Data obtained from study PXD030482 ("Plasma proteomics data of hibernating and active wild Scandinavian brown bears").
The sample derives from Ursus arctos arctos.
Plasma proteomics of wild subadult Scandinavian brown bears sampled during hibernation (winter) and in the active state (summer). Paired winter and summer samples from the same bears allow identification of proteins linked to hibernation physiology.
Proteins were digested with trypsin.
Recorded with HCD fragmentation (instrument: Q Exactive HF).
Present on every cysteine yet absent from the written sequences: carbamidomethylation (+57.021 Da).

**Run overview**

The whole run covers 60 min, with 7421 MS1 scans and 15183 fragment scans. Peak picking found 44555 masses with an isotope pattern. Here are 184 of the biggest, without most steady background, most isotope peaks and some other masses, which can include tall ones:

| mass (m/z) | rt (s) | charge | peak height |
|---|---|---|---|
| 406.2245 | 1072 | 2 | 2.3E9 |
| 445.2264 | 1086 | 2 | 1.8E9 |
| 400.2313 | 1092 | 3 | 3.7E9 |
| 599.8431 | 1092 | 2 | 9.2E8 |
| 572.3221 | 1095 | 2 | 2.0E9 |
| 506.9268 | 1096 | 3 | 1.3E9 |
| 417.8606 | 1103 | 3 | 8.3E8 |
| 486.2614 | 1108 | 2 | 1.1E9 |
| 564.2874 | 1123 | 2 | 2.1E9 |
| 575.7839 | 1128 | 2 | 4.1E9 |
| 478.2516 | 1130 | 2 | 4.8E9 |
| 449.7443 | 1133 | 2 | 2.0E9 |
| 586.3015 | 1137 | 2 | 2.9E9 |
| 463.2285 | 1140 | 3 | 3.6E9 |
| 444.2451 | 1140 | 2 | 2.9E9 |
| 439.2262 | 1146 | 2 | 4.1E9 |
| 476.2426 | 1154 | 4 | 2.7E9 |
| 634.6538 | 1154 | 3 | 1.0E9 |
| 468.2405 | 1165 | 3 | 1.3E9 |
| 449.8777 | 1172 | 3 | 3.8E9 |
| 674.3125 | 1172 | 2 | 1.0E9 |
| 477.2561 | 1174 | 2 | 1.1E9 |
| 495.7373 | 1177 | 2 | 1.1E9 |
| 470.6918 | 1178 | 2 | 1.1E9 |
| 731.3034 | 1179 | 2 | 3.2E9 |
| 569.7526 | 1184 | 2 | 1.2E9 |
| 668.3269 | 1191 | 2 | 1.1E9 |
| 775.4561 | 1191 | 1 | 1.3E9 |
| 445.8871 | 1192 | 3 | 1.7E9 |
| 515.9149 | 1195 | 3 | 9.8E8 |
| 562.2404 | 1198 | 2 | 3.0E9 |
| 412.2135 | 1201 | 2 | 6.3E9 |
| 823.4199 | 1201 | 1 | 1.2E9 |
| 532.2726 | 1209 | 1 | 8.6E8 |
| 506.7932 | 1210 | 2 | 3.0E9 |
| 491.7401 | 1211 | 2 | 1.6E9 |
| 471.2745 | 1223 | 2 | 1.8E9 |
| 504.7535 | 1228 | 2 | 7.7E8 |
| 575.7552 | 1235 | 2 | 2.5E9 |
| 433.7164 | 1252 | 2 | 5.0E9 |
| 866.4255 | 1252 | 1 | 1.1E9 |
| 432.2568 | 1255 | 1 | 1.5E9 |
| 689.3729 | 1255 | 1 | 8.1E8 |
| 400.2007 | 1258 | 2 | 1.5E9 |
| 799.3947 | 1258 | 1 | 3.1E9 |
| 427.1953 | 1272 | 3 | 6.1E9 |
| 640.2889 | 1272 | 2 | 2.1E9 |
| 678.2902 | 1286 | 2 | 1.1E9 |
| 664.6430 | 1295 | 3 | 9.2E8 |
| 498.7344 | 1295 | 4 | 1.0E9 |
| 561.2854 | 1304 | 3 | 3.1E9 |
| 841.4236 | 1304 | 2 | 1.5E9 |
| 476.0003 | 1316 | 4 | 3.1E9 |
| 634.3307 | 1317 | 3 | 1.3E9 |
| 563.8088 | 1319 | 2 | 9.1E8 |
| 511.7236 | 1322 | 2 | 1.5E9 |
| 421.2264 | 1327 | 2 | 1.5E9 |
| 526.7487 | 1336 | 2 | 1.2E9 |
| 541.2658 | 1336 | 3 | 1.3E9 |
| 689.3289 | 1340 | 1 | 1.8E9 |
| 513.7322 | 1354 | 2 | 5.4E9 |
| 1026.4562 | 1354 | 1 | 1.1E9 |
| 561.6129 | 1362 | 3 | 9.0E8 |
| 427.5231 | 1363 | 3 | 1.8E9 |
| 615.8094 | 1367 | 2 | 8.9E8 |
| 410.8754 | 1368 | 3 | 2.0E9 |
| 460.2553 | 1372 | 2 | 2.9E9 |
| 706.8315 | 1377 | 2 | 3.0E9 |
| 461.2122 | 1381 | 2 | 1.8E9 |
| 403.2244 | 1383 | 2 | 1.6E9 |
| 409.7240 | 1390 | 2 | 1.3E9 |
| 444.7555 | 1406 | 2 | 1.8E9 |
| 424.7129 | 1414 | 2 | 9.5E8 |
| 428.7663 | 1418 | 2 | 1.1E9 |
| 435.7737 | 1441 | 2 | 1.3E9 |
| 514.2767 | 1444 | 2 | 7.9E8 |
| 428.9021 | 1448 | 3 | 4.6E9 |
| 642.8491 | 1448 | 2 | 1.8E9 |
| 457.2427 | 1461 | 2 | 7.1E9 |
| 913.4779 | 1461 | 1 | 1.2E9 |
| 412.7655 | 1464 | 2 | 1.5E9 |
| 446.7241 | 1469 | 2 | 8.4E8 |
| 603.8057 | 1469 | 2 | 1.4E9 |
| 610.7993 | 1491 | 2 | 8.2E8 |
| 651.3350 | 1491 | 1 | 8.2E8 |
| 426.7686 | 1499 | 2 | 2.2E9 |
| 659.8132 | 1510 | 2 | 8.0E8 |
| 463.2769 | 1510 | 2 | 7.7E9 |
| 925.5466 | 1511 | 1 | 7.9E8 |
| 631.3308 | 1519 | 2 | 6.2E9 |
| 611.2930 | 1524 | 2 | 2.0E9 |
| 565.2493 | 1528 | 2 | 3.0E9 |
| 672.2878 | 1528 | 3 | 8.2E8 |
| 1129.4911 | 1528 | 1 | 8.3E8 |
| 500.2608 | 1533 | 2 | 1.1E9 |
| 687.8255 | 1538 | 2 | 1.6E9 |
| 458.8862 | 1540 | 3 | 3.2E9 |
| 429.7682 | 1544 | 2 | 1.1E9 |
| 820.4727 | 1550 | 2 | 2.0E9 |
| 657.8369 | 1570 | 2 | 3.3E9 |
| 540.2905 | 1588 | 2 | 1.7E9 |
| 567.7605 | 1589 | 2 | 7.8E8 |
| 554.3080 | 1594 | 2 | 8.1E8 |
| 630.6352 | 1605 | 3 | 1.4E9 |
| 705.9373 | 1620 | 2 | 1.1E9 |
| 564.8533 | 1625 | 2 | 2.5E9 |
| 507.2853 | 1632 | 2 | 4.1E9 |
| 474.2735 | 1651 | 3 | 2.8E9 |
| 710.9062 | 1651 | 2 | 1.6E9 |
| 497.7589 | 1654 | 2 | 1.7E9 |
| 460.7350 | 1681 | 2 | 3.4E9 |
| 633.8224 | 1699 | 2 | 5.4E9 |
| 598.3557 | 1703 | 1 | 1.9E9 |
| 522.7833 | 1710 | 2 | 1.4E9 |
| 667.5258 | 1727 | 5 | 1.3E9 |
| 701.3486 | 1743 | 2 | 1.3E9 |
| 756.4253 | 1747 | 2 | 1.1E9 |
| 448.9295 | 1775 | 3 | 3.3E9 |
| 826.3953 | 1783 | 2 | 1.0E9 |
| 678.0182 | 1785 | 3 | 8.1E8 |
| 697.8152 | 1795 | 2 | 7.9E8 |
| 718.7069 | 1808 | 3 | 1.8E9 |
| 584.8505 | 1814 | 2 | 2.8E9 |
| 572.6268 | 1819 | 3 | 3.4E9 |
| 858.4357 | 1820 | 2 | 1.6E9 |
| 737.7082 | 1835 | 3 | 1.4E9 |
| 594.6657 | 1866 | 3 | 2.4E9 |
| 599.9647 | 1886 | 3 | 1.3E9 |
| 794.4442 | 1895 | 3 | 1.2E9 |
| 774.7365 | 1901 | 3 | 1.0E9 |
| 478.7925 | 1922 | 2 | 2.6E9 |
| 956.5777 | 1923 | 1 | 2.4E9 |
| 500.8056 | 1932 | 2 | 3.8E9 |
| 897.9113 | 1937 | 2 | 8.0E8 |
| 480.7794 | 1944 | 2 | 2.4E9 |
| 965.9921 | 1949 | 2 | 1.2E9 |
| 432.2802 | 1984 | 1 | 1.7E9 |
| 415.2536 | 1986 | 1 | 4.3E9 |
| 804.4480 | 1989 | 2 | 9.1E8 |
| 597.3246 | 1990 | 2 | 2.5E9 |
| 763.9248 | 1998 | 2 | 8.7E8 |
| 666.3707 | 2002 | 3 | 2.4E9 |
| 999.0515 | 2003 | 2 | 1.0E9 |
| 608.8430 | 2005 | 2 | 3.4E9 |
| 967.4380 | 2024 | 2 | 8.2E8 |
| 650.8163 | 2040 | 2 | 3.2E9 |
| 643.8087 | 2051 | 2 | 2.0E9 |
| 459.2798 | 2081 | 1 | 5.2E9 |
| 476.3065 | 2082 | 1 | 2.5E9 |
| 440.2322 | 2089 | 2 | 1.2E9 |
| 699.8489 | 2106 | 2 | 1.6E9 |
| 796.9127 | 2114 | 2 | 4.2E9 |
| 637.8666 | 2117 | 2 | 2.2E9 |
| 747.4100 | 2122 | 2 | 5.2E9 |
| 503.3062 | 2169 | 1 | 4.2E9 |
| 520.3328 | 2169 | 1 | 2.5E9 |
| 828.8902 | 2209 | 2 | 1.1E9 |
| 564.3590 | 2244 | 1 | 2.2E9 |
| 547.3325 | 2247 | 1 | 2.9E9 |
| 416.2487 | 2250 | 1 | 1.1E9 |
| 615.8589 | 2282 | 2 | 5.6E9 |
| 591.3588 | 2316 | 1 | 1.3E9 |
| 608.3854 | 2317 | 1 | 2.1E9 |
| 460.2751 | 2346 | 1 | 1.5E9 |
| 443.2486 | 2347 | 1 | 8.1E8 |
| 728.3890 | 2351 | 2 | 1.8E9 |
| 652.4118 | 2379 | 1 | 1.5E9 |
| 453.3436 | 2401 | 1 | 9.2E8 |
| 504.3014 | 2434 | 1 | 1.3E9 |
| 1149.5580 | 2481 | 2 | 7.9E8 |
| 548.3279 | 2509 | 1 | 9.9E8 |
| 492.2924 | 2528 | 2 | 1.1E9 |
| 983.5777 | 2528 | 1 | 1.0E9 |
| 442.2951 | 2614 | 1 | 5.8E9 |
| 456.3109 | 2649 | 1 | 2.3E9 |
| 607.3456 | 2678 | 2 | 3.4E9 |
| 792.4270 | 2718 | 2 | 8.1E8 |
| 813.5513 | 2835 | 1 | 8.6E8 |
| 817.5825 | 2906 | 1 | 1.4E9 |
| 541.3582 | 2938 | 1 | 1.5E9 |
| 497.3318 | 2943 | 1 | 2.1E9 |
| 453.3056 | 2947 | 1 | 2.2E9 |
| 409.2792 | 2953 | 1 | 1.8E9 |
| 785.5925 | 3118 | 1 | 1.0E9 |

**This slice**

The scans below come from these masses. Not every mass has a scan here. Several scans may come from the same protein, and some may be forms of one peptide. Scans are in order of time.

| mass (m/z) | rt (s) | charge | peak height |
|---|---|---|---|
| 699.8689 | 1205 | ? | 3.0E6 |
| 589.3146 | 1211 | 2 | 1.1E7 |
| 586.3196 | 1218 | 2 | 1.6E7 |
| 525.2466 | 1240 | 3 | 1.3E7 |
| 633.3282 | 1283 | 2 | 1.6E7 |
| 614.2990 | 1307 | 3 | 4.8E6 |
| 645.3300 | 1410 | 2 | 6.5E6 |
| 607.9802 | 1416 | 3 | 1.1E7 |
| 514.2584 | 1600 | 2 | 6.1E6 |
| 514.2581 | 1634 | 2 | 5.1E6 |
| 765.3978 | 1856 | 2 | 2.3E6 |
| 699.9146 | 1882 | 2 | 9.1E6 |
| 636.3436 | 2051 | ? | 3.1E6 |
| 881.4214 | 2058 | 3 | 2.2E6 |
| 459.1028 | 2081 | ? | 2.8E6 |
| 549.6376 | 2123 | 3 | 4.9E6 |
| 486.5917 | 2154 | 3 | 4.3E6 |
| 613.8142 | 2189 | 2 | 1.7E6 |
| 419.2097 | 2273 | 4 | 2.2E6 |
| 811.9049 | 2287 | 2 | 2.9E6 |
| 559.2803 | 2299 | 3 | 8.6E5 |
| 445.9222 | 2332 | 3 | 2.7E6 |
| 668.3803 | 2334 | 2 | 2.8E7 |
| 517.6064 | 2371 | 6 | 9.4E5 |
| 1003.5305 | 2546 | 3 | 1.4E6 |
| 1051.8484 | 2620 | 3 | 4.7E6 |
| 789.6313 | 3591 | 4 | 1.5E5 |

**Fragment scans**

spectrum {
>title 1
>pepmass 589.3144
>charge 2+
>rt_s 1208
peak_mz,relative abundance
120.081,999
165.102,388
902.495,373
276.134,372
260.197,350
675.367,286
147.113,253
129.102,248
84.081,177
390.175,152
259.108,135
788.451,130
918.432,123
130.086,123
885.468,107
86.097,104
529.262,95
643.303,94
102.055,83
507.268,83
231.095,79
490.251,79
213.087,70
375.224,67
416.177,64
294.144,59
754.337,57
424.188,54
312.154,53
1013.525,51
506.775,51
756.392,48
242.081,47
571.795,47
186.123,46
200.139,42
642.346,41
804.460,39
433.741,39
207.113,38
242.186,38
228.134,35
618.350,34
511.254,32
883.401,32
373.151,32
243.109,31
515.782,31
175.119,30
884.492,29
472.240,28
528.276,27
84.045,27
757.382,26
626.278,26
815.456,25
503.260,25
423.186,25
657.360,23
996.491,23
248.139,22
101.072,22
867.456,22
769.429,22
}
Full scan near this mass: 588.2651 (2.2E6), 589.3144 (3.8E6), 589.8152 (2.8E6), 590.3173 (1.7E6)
Proposed sequence: FQNLGKDDLK 0.99
From: Afamin (AFM, A0A452RML3, Ursus americanus)
Labelled peaks: 147.11 y1, 260.20 y2, 375.22 y3, 490.25 y4, 618.35 y5, 675.37 y6, 788.45 y7, 902.50 y8, 515.78 y9(2+), 276.13 b2, 390.18 b3, 503.26 b4, 918.43 b8, 129.10 y1-H2O, 130.09 y1-NH3, 242.19 y2-H2O, 472.24 y4-H2O, 657.36 y6-H2O, 884.49 y8-H2O, 885.47 y8-NH3, 506.78 y9-H2O(2+), 507.27 y9-NH3(2+), 259.11 b2-NH3, 373.15 b3-NH3, 248.14 a2, 186.12 int(GK), 200.14 int(NL-CO), 228.13 int(NL), 243.11 int(QN), 416.18 int(GKDD), 84.05 immonium Q-NH3, 84.08 immonium K-NH3, 86.10 immonium L/I, 101.07 immonium Q, 120.08 immonium F

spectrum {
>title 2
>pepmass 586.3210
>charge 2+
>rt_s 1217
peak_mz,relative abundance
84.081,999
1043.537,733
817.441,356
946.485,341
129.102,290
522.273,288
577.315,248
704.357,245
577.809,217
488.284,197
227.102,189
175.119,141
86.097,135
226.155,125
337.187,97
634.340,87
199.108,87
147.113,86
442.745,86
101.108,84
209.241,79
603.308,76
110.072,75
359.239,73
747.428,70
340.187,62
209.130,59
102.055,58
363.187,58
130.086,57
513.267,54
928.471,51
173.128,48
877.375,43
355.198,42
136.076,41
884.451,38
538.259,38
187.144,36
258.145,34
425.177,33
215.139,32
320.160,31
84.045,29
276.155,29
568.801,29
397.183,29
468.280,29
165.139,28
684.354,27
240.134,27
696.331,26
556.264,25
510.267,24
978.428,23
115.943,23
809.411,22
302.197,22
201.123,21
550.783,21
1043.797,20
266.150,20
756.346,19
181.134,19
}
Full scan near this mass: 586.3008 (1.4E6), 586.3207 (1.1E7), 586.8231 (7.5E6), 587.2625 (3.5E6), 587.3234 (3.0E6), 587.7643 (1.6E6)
Proposed sequence: KPELTDEALR 0.99
From: Afamin (AFM, A0A452RML3, Ursus americanus)
Labelled peaks: 175.12 y1, 359.24 y3, 488.28 y4, 603.31 y5, 704.36 y6, 817.44 y7, 946.49 y8, 1043.54 y9, 522.27 y9(2+), 226.16 b2, 355.20 b3, 468.28 b4, 684.35 b6, 928.47 y8-H2O, 513.27 y9-H2O(2+), 209.13 b2-NH3, 337.19 b3-H2O, 101.11 a1, 577.32 precursor-H2O(2+), 577.81 precursor-NH3(2+), 187.14 int(LT-CO), 199.11 int(PE-CO), 215.14 int(LT), 227.10 int(PE), 340.19 int(PEL), 556.26 int(PELTD), 84.05 immonium E-H2O, 84.08 immonium K-NH3, 86.10 immonium L/I, 102.06 immonium E

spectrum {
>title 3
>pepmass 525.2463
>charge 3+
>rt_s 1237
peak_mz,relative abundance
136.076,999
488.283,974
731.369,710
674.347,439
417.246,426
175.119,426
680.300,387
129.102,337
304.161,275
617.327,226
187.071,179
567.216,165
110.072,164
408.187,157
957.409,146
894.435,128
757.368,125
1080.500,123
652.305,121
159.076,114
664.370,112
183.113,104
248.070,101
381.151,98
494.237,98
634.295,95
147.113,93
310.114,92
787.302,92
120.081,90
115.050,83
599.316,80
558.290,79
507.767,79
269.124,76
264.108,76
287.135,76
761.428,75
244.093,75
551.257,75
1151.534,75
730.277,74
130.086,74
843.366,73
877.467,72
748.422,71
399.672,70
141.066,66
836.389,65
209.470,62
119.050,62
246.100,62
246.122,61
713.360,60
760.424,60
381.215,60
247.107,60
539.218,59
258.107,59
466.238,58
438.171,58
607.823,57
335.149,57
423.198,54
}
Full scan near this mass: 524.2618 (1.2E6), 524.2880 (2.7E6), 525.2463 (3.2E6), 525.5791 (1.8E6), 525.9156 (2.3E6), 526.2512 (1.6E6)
Proposed sequence: [Formyl]-IGSHAGEYGGEALER 0.60 or IGS[Formyl]HAGEYGGEALER 0.25
From: Hemoglobin subunit alpha (HBA, P68235, Ursus maritimus) (or a close relative)
Labelled peaks (best match): 175.12 y1, 304.16 y2, 417.25 y3, 488.28 y4, 617.33 y5, 674.35 y6, 731.37 y7, 894.44 y8, 1080.50 y10, 1151.53 y11, 423.20 b4, 494.24 b5, 551.26 b6, 680.30 b7, 843.37 b8, 957.41 b10, 287.14 y2-NH3, 599.32 y5-H2O, 713.36 y7-H2O, 466.24 a5, 652.31 a7, 115.05 int(GG), 159.08 int(GE-CO), 187.07 int(GE), 244.09 int(GGE), 258.11 int(AGE), 110.07 immonium H, 136.08 immonium Y

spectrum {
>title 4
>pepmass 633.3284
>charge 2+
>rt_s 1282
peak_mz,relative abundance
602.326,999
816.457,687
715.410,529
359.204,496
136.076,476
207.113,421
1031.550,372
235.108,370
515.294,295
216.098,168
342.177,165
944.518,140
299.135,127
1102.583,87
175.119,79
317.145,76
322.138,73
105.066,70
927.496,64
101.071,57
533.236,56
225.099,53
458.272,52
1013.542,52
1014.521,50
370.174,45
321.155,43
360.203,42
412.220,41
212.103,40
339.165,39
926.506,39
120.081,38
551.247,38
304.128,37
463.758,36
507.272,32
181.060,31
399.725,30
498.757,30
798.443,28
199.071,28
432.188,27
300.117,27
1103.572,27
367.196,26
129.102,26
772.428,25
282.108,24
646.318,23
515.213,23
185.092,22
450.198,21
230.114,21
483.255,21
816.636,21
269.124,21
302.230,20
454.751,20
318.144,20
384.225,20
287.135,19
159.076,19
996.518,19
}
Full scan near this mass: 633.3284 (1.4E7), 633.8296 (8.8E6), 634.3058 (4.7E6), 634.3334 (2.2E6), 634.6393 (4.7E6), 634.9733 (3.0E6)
Proposed sequence: YASQTISGVPSR 0.99
From: Ig-like domain-containing protein (A0A452SNU2, Ursus americanus)
Labelled peaks: 175.12 y1, 359.20 y3, 458.27 y4, 515.29 y5, 602.33 y6, 715.41 y7, 816.46 y8, 944.52 y9, 1031.55 y10, 1102.58 y11, 235.11 b2, 322.14 b3, 450.20 b4, 551.25 b5, 342.18 y3-NH3, 798.44 y8-H2O, 399.73 y8-H2O(2+), 926.51 y9-H2O, 927.50 y9-NH3, 463.76 y9-H2O(2+), 1013.54 y10-H2O, 1014.52 y10-NH3, 507.27 y10-H2O(2+), 304.13 b3-H2O, 432.19 b4-H2O, 533.24 b5-H2O, 646.32 b6-H2O, 207.11 a2, 159.08 int(AS), 185.09 int(PS), 212.10 int(QT-H2O), 216.10 int(SQ), 230.11 int(QT), 269.12 int(ASQ-H2O), 287.14 int(ASQ), 299.14 int(SQT-H2O), 317.15 int(SQT), 101.07 immonium Q, 136.08 immonium Y

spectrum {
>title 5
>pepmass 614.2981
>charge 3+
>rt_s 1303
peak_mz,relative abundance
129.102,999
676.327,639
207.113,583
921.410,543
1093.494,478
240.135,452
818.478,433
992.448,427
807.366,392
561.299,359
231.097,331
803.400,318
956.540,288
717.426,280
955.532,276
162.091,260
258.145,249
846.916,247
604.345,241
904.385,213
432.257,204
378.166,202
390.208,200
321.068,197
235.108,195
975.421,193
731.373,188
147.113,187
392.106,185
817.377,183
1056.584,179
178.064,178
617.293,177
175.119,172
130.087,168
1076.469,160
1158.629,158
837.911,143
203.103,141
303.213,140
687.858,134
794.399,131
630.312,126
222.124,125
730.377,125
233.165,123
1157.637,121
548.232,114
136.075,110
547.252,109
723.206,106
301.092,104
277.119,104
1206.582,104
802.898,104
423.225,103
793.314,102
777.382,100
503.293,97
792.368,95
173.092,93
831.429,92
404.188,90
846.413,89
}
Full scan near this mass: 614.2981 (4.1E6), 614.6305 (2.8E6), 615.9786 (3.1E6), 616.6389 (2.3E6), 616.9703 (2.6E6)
Proposed sequence: EKTEFLTANMDEERK 0.99
From: Complement factor I (CFI, A0A384BZQ7, Ursus maritimus)
Labelled peaks: 147.11 y1, 303.21 y2, 432.26 y3, 561.30 y4, 676.33 y5, 807.37 y6, 404.19 y6(2+), 921.41 y7, 992.45 y8, 1093.49 y9, 547.25 y9(2+), 1206.58 y10, 792.37 y13(2+), 258.15 b2, 129.10 y1-H2O, 130.09 y1-NH3, 904.39 y7-NH3, 975.42 y8-NH3, 1076.47 y9-NH3, 240.14 b2-H2O, 617.29 b5-H2O, 730.38 b6-H2O, 831.43 b7-H2O, 173.09 int(TA), 203.10 int(TE-CO), 231.10 int(TE), 277.12 int(EF), 378.17 int(TEF)

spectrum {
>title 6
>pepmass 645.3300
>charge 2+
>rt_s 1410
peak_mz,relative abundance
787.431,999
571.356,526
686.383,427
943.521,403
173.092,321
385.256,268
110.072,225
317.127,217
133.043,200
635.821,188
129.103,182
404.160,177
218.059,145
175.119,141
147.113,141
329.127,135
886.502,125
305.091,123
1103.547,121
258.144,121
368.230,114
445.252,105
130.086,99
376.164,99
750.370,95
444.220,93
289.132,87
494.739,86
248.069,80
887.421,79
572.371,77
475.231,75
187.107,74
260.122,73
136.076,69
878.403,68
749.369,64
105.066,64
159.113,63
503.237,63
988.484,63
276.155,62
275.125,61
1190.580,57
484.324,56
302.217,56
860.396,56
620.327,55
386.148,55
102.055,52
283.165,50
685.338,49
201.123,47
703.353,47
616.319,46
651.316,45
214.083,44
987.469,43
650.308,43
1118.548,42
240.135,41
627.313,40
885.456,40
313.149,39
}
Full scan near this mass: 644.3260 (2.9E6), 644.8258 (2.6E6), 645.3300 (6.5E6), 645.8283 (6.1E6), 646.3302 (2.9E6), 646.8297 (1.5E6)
Proposed sequence: VSCGVTN[Deamidated]SVPIR 0.99
From: Complement factor I (CFI, A0A384BZQ7, Ursus maritimus)
Labelled peaks: 175.12 y1, 385.26 y3, 484.32 y4, 571.36 y5, 686.38 y6, 787.43 y7, 886.50 y8, 943.52 y9, 1103.55 y10, 1190.58 y11, 187.11 b2, 404.16 b4, 368.23 y3-NH3, 329.13 b3-H2O, 386.15 b4-H2O, 159.11 a2, 376.16 a4, 201.12 int(VT), 218.06 int(CG), 240.14 int(GVT-H2O), 248.07 int(SC), 258.14 int(GVT), 305.09 int(SCG), 317.13 int(CGV), 133.04 immonium C(cam)

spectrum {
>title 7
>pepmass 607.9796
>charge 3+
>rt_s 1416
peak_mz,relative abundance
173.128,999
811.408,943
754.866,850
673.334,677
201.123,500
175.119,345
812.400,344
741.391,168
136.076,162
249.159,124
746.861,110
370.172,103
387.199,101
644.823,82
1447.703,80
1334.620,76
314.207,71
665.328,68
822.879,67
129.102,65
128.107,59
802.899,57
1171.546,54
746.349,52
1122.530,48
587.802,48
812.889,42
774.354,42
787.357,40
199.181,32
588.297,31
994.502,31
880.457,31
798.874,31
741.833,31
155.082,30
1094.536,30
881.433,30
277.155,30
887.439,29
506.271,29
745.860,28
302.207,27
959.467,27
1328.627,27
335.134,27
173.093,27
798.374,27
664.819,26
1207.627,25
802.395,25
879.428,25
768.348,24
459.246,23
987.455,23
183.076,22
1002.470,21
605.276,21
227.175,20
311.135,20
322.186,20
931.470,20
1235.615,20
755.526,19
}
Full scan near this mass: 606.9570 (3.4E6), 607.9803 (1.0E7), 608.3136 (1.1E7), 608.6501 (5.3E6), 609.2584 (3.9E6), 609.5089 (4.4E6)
Proposed sequence: TVIYGNYNRPSGIPDR 0.75
Labelled peaks: 175.12 y1, 387.20 y3, 741.39 y7, 506.27 y9(2+), 587.80 y10(2+), 644.82 y11(2+), 673.33 y12(2+), 754.87 y13(2+), 201.12 b2, 314.21 b3, 370.17 y3-NH3, 880.46 y8-NH3, 994.50 y9-NH3, 1328.63 y12-NH3, 664.82 y12-NH3(2+), 745.86 y13-H2O(2+), 746.35 y13-NH3(2+), 802.40 y14-H2O(2+), 802.90 y14-NH3(2+), 173.13 a2, 249.16 int(IY-CO), 277.16 int(IY), 335.13 int(YGN), 136.08 immonium Y

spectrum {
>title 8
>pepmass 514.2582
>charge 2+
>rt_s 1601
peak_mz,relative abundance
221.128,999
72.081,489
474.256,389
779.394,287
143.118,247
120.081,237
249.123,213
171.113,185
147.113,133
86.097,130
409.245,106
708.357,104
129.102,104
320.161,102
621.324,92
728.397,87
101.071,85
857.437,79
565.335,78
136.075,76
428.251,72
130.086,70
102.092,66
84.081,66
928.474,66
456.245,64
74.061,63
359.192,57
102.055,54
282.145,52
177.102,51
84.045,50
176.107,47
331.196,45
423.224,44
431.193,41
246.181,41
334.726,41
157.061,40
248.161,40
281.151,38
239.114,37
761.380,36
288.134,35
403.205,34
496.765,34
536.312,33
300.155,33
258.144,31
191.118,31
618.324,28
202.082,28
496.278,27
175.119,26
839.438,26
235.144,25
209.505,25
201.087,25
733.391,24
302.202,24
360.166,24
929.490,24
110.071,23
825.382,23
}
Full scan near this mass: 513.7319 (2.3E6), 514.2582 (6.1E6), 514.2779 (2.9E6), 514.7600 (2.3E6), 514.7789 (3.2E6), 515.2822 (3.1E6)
Proposed sequence: TFASFPT[Formyl]TK 0.60 or TFASFPTT[Formyl]K 0.25
From: Hemoglobin subunit alpha (HBA, P68235, Ursus maritimus) (or a close relative)
Labelled peaks (best match): 147.11 y1, 248.16 y2, 474.26 y4, 621.32 y5, 708.36 y6, 779.39 y7, 249.12 b2, 320.16 b3, 129.10 y1-H2O, 130.09 y1-NH3, 359.19 y3-H2O, 456.25 y4-H2O, 761.38 y7-H2O, 74.06 a1, 221.13 a2, 84.08 immonium K-NH3, 120.08 immonium F

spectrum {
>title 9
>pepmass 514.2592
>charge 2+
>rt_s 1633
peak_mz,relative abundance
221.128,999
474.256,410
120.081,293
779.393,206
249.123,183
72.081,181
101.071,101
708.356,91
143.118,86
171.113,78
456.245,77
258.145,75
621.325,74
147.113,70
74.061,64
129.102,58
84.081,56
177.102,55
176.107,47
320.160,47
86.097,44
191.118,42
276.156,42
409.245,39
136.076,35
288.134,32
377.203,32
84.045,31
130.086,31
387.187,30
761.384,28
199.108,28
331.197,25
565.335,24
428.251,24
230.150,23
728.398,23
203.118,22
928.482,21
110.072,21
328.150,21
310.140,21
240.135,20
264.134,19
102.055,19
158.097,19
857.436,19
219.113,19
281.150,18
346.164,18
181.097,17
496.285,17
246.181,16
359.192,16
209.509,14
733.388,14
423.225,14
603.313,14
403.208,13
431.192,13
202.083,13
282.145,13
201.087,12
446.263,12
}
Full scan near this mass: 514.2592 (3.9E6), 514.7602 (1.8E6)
Proposed sequence: TFASFPTT[Formyl]K 0.85
From: Hemoglobin subunit alpha (HBA, P68235, Ursus maritimus) (or a close relative)
Labelled peaks: 147.11 y1, 276.16 y2, 377.20 y3, 474.26 y4, 621.33 y5, 708.36 y6, 779.39 y7, 249.12 b2, 320.16 b3, 129.10 y1-H2O, 130.09 y1-NH3, 258.15 y2-H2O, 359.19 y3-H2O, 456.25 y4-H2O, 603.31 y5-H2O, 761.38 y7-H2O, 74.06 a1, 221.13 a2, 171.11 int(PT-CO), 181.10 int(PT-H2O), 191.12 int(FA-CO), 199.11 int(PT), 219.11 int(FA), 310.14 int(PTT[Formyl]-H2O), 328.15 int(PTT[Formyl]), 84.08 immonium K-NH3, 120.08 immonium F

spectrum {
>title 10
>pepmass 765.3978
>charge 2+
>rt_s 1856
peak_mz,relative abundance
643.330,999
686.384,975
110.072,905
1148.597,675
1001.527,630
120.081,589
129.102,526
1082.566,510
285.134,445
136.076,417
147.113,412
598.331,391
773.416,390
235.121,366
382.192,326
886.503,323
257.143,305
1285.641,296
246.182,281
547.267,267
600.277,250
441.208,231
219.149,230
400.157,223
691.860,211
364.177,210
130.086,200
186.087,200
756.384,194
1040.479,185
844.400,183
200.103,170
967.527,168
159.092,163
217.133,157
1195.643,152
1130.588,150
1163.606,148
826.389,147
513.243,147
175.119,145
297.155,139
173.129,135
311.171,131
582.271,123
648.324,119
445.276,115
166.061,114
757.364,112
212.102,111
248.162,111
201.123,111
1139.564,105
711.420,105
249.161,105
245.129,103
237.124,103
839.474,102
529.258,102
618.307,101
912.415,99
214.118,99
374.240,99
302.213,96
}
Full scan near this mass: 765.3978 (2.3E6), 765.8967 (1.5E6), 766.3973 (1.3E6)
Proposed sequence: FPHFDLSPGSAQVK 0.90
From: Hemoglobin subunit alpha (HBA, P68235, Ursus maritimus) (or a close relative)
Labelled peaks: 147.11 y1, 246.18 y2, 374.24 y3, 445.28 y4, 686.38 y7, 773.42 y8, 886.50 y9, 1001.53 y10, 1148.60 y11, 643.33 y12(2+), 691.86 y13(2+), 245.13 b2, 382.19 b3, 529.26 b4, 757.36 b6, 844.40 b7, 129.10 y1-H2O, 130.09 y1-NH3, 1130.59 y11-H2O, 364.18 b3-H2O, 826.39 b7-H2O, 217.13 a2, 756.38 precursor-H2O(2+), 173.13 int(LS-CO), 200.10 int(AQ), 201.12 int(LS), 235.12 int(PH), 285.13 int(HF), 441.21 int(PGSAQ), 513.24 int(HFDL), 110.07 immonium H, 120.08 immonium F

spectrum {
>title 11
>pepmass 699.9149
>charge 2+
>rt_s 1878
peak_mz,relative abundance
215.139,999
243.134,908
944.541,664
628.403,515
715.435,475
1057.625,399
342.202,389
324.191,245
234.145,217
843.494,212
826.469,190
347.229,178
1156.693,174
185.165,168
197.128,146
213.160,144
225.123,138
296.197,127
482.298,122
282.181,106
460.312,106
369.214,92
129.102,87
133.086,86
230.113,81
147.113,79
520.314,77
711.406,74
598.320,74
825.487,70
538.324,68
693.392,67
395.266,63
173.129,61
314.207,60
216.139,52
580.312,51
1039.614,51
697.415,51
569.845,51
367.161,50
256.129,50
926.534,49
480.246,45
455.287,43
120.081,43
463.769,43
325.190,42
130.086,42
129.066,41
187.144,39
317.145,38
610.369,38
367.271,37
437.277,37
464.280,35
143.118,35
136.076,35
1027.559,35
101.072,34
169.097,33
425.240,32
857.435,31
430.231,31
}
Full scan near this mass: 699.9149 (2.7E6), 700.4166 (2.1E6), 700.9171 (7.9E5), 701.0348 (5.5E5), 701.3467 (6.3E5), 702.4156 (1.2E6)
Proposed sequence: EIVLTQSPALLSK 0.99
From: Ig-like domain-containing protein (A0A452SNU2, Ursus americanus)
Labelled peaks: 147.11 y1, 234.15 y2, 347.23 y3, 460.31 y4, 628.40 y6, 715.44 y7, 843.49 y8, 944.54 y9, 1057.63 y10, 1156.69 y11, 243.13 b2, 342.20 b3, 455.29 b4, 129.10 y1-H2O, 130.09 y1-NH3, 825.49 y8-H2O, 826.47 y8-NH3, 926.53 y9-H2O, 463.77 y9-H2O(2+), 1039.61 y10-H2O, 520.31 y10-H2O(2+), 569.85 y11-H2O(2+), 225.12 b2-H2O, 324.19 b3-H2O, 437.28 b4-H2O, 538.32 b5-H2O, 215.14 a2, 314.21 a3, 169.10 int(PA), 185.17 int(IV-CO), 213.16 int(IV), 230.11 int(TQ), 256.13 int(SPA), 282.18 int(PAL), 317.15 int(TQS), 369.21 int(SPAL), 395.27 int(PALL), 430.23 int(LTQS), 482.30 int(PALLS), 101.07 immonium Q

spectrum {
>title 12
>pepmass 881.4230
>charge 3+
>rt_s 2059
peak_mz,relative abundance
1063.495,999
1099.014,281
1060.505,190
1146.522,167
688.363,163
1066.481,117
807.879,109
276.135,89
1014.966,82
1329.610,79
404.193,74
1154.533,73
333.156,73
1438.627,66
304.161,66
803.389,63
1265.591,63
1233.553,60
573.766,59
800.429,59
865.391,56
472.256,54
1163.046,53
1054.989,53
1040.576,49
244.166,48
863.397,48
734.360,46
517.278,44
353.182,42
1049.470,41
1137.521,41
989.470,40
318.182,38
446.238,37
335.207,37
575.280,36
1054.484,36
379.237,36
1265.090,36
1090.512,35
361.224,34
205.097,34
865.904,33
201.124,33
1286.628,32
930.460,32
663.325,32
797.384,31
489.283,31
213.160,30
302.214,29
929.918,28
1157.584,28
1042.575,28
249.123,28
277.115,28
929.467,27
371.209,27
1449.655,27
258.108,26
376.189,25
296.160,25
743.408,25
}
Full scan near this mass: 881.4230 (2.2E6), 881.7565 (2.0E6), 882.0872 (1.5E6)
Proposed sequence: LGFQAPGLEDREPGDAWDLAAEER 0.99
From: Carboxypeptidase N subunit 2 (CPN2, A0A8M1F2X0, Ursus maritimus)
Labelled peaks: 304.16 y2, 575.28 y5, 688.36 y6, 803.39 y7, 989.47 y8, 1060.51 y9, 1329.61 y12, 807.88 y14(2+), 865.39 y15(2+), 929.92 y16(2+), 1014.97 y18(2+), 1063.50 y19(2+), 1099.01 y20(2+), 1163.05 y21(2+), 1265.09 y23(2+), 318.18 b3, 446.24 b4, 517.28 b5, 734.36 b14(2+), 1054.48 y19-H2O(2+), 1054.99 y19-NH3(2+), 1090.51 y20-NH3(2+), 1154.53 y21-NH3(2+), 489.28 a5, 205.10 int(GF), 276.14 int(FQ), 333.16 int(GFQ), 404.19 int(GFQA), 1265.59 y23(2+)+i

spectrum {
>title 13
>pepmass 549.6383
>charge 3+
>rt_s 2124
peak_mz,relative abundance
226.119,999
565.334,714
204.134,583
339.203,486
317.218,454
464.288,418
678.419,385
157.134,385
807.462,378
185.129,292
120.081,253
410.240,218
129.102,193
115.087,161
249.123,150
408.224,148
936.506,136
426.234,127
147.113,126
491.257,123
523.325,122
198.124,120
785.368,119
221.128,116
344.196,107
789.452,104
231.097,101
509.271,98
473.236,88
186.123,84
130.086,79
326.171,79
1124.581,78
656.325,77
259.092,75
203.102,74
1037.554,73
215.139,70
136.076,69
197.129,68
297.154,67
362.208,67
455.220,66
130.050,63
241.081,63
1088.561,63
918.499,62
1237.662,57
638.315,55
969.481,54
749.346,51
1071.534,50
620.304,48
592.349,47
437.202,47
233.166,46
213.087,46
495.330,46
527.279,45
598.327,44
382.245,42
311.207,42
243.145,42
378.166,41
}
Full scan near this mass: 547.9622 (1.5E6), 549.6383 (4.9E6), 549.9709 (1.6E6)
Proposed sequence: IAPQLSTEELTFLGK 0.99
From: Afamin (AFM, A0A452RML3, Ursus americanus)
Labelled peaks: 147.11 y1, 204.13 y2, 317.22 y3, 464.29 y4, 565.33 y5, 678.42 y6, 807.46 y7, 936.51 y8, 1037.55 y9, 1124.58 y10, 1237.66 y11, 185.13 b2, 410.24 b4, 523.33 b5, 969.48 b9, 129.10 y1-H2O, 130.09 y1-NH3, 186.12 y2-H2O, 789.45 y7-H2O, 918.50 y8-H2O, 592.35 b6-H2O, 157.13 a2, 382.25 a4, 495.33 a5, 197.13 int(LT-H2O), 198.12 int(PQ-CO), 203.10 int(TE-CO), 213.09 int(TE-H2O), 215.14 int(LT), 221.13 int(TF-CO), 226.12 int(PQ), 231.10 int(TE), 241.08 int(EE-H2O), 249.12 int(TF), 259.09 int(EE), 297.15 int(APQ), 339.20 int(PQL), 344.20 int(LTF-H2O), 362.21 int(LTF), 426.23 int(PQLS), 527.28 int(PQLST), 656.33 int(PQLSTE), 120.08 immonium F

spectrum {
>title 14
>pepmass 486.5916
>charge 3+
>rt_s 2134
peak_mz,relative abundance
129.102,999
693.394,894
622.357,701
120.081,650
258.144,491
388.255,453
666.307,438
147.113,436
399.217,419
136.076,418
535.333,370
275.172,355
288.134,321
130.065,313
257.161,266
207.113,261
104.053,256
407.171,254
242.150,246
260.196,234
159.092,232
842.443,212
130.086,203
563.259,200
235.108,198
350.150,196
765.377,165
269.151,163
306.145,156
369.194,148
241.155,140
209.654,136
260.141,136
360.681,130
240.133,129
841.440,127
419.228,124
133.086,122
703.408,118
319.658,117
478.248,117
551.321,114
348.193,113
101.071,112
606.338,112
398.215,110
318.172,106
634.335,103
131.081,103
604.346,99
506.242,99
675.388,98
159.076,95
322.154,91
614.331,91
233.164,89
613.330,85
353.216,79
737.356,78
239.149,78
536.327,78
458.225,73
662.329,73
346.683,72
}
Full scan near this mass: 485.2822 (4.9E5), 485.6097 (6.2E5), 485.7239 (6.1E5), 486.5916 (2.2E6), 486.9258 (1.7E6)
Proposed sequence: MKYWGVASFLQK 0.99
From: Retinol-binding protein (RBP4, A0A8M1FFM9, Ursus maritimus)
Labelled peaks: 147.11 y1, 275.17 y2, 388.26 y3, 622.36 y5, 693.39 y6, 260.14 b2, 666.31 b5, 765.38 b6, 129.10 y1-H2O, 130.09 y1-NH3, 257.16 y2-H2O, 258.14 y2-NH3, 604.35 y5-H2O, 675.39 y6-H2O, 131.08 int(AS-CO), 159.08 int(AS), 207.11 int(SF-CO), 235.11 int(SF), 242.15 int(LQ), 288.13 int(ASF-H2O), 306.15 int(ASF), 322.15 int(YW-CO), 348.19 int(SFL), 350.15 int(YW), 407.17 int(YWG), 419.23 int(ASFL), 478.25 int(KYW), 506.24 int(YWGV), 101.07 immonium Q, 104.05 immonium M, 120.08 immonium F, 136.08 immonium Y, 159.09 immonium W

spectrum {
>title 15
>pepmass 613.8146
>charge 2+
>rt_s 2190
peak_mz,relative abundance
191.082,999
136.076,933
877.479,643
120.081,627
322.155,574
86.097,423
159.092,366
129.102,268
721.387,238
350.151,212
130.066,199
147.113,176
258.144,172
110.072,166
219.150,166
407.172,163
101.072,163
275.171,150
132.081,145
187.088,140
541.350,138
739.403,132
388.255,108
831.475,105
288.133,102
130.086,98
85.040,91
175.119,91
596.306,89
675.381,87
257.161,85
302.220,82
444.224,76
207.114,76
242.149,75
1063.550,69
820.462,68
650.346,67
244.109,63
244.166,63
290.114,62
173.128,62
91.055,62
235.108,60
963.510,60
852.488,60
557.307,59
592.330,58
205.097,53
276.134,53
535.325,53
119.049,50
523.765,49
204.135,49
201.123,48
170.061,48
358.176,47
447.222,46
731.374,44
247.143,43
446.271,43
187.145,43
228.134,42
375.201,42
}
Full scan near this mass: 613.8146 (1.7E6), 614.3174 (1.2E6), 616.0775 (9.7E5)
Compared with scan 14, the neutral mass is about 231.14 Da lighter. Recurring here: scan 14's y1, y2 and y3.
Proposed sequence: YWGVAS[Formyl]FLQK 0.90
From: Retinol-binding protein (RBP4, A0A8M1FFM9, Ursus maritimus)
Labelled peaks: 147.11 y1, 275.17 y2, 388.26 y3, 535.33 y4, 650.35 y5, 721.39 y6, 820.46 y7, 877.48 y8, 1063.55 y9, 350.15 b2, 407.17 b3, 129.10 y1-H2O, 130.09 y1-NH3, 257.16 y2-H2O, 258.14 y2-NH3, 523.77 y9-NH3(2+), 322.16 a2, 228.13 int(GVA), 242.15 int(LQ), 244.11 int(WG), 447.22 int(AS[Formyl]FL), 86.10 immonium L/I, 101.07 immonium Q, 120.08 immonium F, 136.08 immonium Y, 159.09 immonium W

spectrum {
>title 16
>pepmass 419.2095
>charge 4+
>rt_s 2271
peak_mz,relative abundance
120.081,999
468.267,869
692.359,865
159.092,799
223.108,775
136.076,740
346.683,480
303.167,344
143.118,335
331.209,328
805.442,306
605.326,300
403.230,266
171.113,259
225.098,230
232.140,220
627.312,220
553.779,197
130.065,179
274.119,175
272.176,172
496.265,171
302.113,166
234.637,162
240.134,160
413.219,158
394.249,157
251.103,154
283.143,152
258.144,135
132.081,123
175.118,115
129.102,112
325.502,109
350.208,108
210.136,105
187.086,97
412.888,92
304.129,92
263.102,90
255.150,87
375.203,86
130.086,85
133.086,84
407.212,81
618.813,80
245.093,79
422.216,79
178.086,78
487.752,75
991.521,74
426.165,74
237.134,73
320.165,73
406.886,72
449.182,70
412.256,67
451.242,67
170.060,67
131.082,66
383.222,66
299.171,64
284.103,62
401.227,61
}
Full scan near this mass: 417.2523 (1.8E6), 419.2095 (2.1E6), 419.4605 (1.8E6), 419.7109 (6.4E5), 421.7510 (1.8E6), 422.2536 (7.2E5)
Proposed sequence: VASYFDWISHHVGR 0.99
From: Complement factor I (CFI, A0A384BZQ7, Ursus maritimus)
Labelled peaks: 175.12 y1, 232.14 y2, 331.21 y3, 468.27 y4, 234.64 y4(2+), 605.33 y5, 303.17 y5(2+), 692.36 y6, 346.68 y6(2+), 805.44 y7, 991.52 y8, 496.27 y8(2+), 553.78 y9(2+), 627.31 y10(2+), 171.11 b2, 258.14 b3, 451.24 y4-NH3, 487.75 y8-NH3(2+), 240.13 b3-H2O, 143.12 a2, 223.11 int(SY-CO), 225.10 int(SH), 237.13 int(HV), 251.10 int(SY), 263.10 int(FD), 274.12 int(DW-CO), 302.11 int(DW), 426.17 int(YFD), 449.18 int(FDW), 120.08 immonium F, 136.08 immonium Y, 159.09 immonium W

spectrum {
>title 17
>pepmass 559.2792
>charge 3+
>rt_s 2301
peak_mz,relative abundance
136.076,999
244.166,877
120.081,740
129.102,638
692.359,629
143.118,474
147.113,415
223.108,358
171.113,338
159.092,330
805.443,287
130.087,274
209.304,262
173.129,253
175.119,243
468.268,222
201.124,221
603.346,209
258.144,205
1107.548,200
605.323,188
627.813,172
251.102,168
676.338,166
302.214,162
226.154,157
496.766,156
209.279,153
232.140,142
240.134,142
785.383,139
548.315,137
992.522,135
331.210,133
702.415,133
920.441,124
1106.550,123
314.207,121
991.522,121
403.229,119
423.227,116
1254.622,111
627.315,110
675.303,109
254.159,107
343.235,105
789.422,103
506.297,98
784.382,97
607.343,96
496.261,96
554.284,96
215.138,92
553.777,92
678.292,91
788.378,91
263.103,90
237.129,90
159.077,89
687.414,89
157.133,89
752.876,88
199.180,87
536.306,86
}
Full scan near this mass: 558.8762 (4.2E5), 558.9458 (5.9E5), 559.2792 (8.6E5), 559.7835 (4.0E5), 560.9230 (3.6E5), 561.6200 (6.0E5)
Proposed sequence: VASYFDWISHHVGR selected as M+2 0.99
From: Complement factor I (CFI, A0A384BZQ7, Ursus maritimus)
Labelled peaks: 175.12 y1, 232.14 y2, 331.21 y3, 468.27 y4, 605.32 y5, 692.36 y6, 805.44 y7, 403.23 y7(2+), 991.52 y8, 496.26 y8(2+), 1106.55 y9, 553.78 y9(2+), 627.32 y10(2+), 171.11 b2, 258.14 b3, 240.13 b3-H2O, 143.12 a2, 159.08 int(AS), 173.13 int(IS-CO), 201.12 int(IS), 223.11 int(SY-CO), 251.10 int(SY), 263.10 int(FD), 120.08 immonium F, 136.08 immonium Y, 159.09 immonium W, 496.77 y8(2+)+i, 554.28 y9(2+)+i, 627.81 y10(2+)+i, 992.52 y8+i, 1107.55 y9+i

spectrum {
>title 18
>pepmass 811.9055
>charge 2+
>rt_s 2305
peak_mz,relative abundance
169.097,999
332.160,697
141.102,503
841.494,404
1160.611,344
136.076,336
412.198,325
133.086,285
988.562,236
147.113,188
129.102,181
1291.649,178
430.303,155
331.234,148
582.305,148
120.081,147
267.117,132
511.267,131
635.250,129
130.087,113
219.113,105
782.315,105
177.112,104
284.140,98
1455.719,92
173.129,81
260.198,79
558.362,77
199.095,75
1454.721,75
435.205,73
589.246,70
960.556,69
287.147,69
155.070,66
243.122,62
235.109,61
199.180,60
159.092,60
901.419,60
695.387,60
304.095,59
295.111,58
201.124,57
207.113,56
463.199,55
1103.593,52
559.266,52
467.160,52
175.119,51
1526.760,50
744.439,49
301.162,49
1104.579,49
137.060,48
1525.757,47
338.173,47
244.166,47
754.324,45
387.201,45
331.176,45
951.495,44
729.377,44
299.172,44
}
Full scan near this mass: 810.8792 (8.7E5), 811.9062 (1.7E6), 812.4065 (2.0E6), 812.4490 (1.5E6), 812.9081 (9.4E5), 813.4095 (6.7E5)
Proposed sequence: PAYMGDFPWQVAIK 0.99
From: Complement factor I (CFI, A0A384BZQ7, Ursus maritimus)
Labelled peaks: 147.11 y1, 260.20 y2, 331.23 y3, 430.30 y4, 558.36 y5, 744.44 y6, 841.49 y7, 988.56 y8, 1103.59 y9, 1160.61 y10, 1291.65 y11, 1454.72 y12, 1525.76 y13, 169.10 b2, 332.16 b3, 463.20 b4, 635.25 b6, 782.32 b7, 129.10 y1-H2O, 130.09 y1-NH3, 141.10 a2, 435.21 a4, 754.32 a7, 207.11 int(AY-CO), 235.11 int(AY), 267.12 int(YM-CO), 284.14 int(PW), 295.11 int(YM), 299.17 int(QVA), 304.10 int(MGD), 412.20 int(PWQ), 467.16 int(YMGD), 511.27 int(PWQV), 559.27 int(FPWQ), 582.31 int(PWQVA), 695.39 int(PWQVAI), 120.08 immonium F, 136.08 immonium Y, 159.09 immonium W, 1455.72 y12+i, 1526.76 y13+i

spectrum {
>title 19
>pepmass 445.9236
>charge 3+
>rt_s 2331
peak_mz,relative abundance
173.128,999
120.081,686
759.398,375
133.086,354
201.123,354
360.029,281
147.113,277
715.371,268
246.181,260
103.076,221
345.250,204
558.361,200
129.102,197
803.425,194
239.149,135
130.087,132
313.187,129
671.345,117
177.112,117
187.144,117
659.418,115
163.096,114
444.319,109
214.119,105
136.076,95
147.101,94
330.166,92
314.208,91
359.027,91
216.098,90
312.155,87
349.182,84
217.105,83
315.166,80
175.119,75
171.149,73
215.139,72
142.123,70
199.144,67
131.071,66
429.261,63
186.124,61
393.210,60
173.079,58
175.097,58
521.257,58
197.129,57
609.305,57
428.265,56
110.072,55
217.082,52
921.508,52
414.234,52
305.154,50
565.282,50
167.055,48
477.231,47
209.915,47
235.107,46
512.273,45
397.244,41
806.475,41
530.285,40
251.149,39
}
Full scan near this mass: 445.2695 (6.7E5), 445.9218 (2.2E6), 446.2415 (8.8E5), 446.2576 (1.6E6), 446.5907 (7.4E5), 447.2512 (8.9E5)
Proposed sequence: SLLTDFTNVVVK 0.99
From: Afamin (AFM, A0A452RML3, Ursus americanus)
Labelled peaks: 147.11 y1, 246.18 y2, 345.25 y3, 173.13 y3(2+), 444.32 y4, 558.36 y5, 806.48 y7, 921.51 y8, 201.12 b2, 314.21 b3, 530.29 b5, 129.10 y1-H2O, 130.09 y1-NH3, 397.24 b4-H2O, 512.27 b5-H2O, 171.15 int(VV-CO), 186.12 int(NV-CO), 187.14 int(LT-CO), 197.13 int(LT-H2O), 199.14 int(VV), 214.12 int(NV), 215.14 int(LT), 216.10 int(TN), 217.08 int(TD), 312.16 int(LTD-H2O), 313.19 int(NVV), 315.17 int(TNV), 330.17 int(LTD), 414.23 int(TNVV), 120.08 immonium F

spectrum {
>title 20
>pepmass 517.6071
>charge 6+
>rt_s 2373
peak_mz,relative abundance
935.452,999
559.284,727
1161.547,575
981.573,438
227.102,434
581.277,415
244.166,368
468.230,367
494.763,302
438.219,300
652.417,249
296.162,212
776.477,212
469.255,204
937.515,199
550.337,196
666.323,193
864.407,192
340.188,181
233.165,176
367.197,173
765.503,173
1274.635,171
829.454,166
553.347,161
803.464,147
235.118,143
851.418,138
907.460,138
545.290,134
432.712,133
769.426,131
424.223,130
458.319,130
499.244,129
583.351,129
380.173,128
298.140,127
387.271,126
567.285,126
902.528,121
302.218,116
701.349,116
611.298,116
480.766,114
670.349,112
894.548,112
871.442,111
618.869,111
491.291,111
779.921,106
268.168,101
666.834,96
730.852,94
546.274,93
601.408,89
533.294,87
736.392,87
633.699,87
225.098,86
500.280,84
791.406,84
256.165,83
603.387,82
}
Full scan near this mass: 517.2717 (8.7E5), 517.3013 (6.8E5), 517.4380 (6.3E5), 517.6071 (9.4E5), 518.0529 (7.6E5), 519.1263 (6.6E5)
Proposed sequence: FLSHCLLVTLASHHPAEFTPAVHASLDK selected as M+2 0.60
From: Hemoglobin subunit alpha (HBA, P68235, Ursus maritimus) (or a close relative), if the peptide is right
Labelled peaks: 533.29 y5, 670.35 y6, 769.43 y7, 937.52 y9, 469.26 y9(2+), 871.44 b7, 1274.64 b23-H2O(2+), 233.17 a2

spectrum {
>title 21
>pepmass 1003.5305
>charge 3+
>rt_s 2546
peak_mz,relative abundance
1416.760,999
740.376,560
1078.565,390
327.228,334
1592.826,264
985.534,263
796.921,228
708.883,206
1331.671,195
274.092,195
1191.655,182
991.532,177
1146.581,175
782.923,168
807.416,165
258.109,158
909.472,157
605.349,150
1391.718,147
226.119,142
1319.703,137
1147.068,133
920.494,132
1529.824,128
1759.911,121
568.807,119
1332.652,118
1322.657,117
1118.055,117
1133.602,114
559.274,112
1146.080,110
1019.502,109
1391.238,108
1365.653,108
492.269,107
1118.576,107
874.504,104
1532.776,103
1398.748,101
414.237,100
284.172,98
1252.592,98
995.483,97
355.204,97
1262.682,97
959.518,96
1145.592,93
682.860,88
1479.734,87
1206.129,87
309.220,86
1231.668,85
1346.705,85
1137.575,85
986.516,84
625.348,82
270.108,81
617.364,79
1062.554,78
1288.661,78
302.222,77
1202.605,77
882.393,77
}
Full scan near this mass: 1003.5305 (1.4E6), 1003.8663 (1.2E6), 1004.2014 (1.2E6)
Proposed sequence: KVADALTTAAGHLDDLPGALSALSDLHAHK 0.99
From: Hemoglobin subunit alpha (HBA, P68235, Ursus maritimus) (or a close relative)
Labelled peaks: 284.17 y2, 355.20 y3, 492.27 y4, 605.35 y5, 807.42 y7, 920.49 y8, 991.53 y9, 1078.57 y10, 1191.66 y11, 1262.68 y12, 1319.70 y13, 1416.76 y14, 708.88 y14(2+), 1529.82 y15, 1759.91 y17, 1206.13 y24(2+), 1391.24 y28(2+), 414.24 b4, 568.81 b12(2+), 625.35 b13(2+), 682.86 b14(2+), 1479.73 b15, 740.38 b15(2+), 1592.83 b16, 796.92 b16(2+), 909.47 b19(2+), 1202.61 b25(2+), 1398.75 y14-H2O, 1146.58 y23-H2O(2+), 1147.07 y23-NH3(2+), 1118.58 b12-H2O, 1231.67 b13-H2O, 1346.71 b14-H2O, 226.12 int(PGA), 258.11 int(ADA)

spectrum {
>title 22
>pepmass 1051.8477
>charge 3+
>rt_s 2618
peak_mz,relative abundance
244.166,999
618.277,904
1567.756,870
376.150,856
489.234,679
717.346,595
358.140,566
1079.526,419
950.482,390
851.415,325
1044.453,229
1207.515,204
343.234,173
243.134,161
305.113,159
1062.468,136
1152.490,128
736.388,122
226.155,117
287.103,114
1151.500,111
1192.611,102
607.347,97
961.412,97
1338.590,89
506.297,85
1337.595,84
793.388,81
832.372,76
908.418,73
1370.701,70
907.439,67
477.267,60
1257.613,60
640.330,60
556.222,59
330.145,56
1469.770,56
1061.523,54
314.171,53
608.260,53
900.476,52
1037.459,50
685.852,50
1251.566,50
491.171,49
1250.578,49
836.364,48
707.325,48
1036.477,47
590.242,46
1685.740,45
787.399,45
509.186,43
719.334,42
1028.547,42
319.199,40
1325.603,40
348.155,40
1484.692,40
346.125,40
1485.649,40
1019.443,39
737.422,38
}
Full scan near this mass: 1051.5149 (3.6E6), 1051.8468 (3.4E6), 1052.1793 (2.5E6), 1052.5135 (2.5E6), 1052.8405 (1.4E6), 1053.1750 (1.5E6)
Proposed sequence: KDPEGLFLQDNIVAEFSVDENGQMSATAK 0.90
From: Retinol-binding protein (RBP4, A0A8M1FFM9, Ursus maritimus)
Labelled peaks: 319.20 y3, 477.27 y5, 793.39 y8, 907.44 y9, 1036.48 y10, 1151.50 y11, 1250.58 y12, 1337.60 y13, 640.33 b6, 787.40 b7, 900.48 b8, 1028.55 b9, 1257.61 b11, 1370.70 b12, 685.85 b12(2+), 1469.77 b13, 719.33 y7-NH3, 1019.44 y10-NH3, 1338.59 y13+i

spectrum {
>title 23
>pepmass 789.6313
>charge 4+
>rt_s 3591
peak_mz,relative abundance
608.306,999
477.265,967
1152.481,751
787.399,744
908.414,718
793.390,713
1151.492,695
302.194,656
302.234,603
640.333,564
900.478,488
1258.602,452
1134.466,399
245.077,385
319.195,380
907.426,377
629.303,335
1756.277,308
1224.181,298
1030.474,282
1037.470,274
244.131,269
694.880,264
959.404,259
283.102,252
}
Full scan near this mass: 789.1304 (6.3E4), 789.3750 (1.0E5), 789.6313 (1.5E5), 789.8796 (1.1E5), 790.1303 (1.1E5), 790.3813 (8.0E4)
Proposed sequence: KDPEGLFLQDNIVAEFSVDEN[Deamidated]GQMSATAK selected as M+1 0.65 or KDPEGLFLQDNIVAEFSVDENGQMSATAK selected as M+2 0.20
From: Retinol-binding protein (RBP4, A0A8M1FFM9, Ursus maritimus)
Labelled peaks (best match): 319.20 y3, 477.27 y5, 608.31 y6, 793.39 y8, 908.41 y9, 1037.47 y10, 1152.48 y11, 244.13 b2, 640.33 b6, 787.40 b7, 900.48 b8, 629.30 b11(2+), 1134.47 y11-H2O, 245.08 int(DE)

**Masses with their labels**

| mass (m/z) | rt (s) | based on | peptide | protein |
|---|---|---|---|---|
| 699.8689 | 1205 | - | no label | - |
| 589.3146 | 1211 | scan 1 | FQNLGKDDLK | AFM |
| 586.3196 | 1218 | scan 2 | KPELTDEALR | AFM |
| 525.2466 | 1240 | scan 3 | [Formyl]-IGSHAGEYGGEALER (site uncertain) | HBA (or a close relative) |
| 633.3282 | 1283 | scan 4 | YASQTISGVPSR | Ig-like domain-containing protein (A0A452SNU2) |
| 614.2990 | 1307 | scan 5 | EKTEFLTANMDEERK | CFI |
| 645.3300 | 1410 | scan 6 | VSCGVTN[Deamidated]SVPIR | CFI |
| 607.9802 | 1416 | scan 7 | TVIYGNYNRPSGIPDR (uncertain) | - |
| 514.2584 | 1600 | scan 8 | TFASFPT[Formyl]TK (site uncertain) | HBA (or a close relative) |
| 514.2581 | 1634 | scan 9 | TFASFPTT[Formyl]K | HBA (or a close relative) |
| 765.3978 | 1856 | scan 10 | FPHFDLSPGSAQVK | HBA (or a close relative) |
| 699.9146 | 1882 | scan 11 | EIVLTQSPALLSK | Ig-like domain-containing protein (A0A452SNU2) |
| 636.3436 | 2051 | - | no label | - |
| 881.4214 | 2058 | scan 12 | LGFQAPGLEDREPGDAWDLAAEER | CPN2 |
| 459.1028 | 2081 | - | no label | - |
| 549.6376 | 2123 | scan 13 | IAPQLSTEELTFLGK | AFM |
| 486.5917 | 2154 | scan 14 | MKYWGVASFLQK | RBP4 |
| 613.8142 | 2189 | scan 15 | YWGVAS[Formyl]FLQK | RBP4 |
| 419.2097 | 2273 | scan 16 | VASYFDWISHHVGR | CFI |
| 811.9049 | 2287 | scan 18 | PAYMGDFPWQVAIK | CFI |
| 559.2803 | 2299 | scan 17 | VASYFDWISHHVGR selected as M+2 | CFI |
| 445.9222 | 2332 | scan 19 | SLLTDFTNVVVK | AFM |
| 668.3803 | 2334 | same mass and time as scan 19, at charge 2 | SLLTDFTNVVVK | AFM |
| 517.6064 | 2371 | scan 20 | FLSHCLLVTLASHHPAEFTPAVHASLDK selected as M+2 (uncertain) | HBA (or a close relative), if the peptide is right |
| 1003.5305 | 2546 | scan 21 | KVADALTTAAGHLDDLPGALSALSDLHAHK | HBA (or a close relative) |
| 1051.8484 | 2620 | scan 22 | KDPEGLFLQDNIVAEFSVDENGQMSATAK | RBP4 |
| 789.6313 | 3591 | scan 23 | KDPEGLFLQDNIVAEFSVDEN[Deamidated]GQMSATAK selected as M+1 (uncertain) | RBP4 |

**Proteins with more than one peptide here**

- Scans 1, 2, 13 and 19: 4 peptides of Afamin (AFM, A0A452RML3, Ursus americanus). These scans cover residues 419-428, 438-452 and 558-579 of its 604 residues.
- Scans 3, 8, 9, 10 and 21: 4 peptides of Hemoglobin subunit alpha (HBA, P68235, Ursus maritimus). These scans cover residues 18-41, 44-57 and 62-91 of its 142 residues. Scan 20 may belong here too.
- Scans 4 and 11: 2 peptides of Ig-like domain-containing protein (A0A452SNU2, Ursus americanus). These scans cover residues 23-35 and 72-83 of its 125 residues.
- Scans 5, 6, 16, 17 and 18: 4 peptides of Complement factor I (CFI, A0A384BZQ7, Ursus maritimus). These scans cover residues 355-369, 378-389, 398-411 and 614-627 of its 635 residues.
- Scans 14, 15, 22 and 23: 3 peptides of Retinol-binding protein (RBP4, A0A8M1FFM9, Ursus maritimus). These scans cover residues 48-76 and 106-117 of its 201 residues.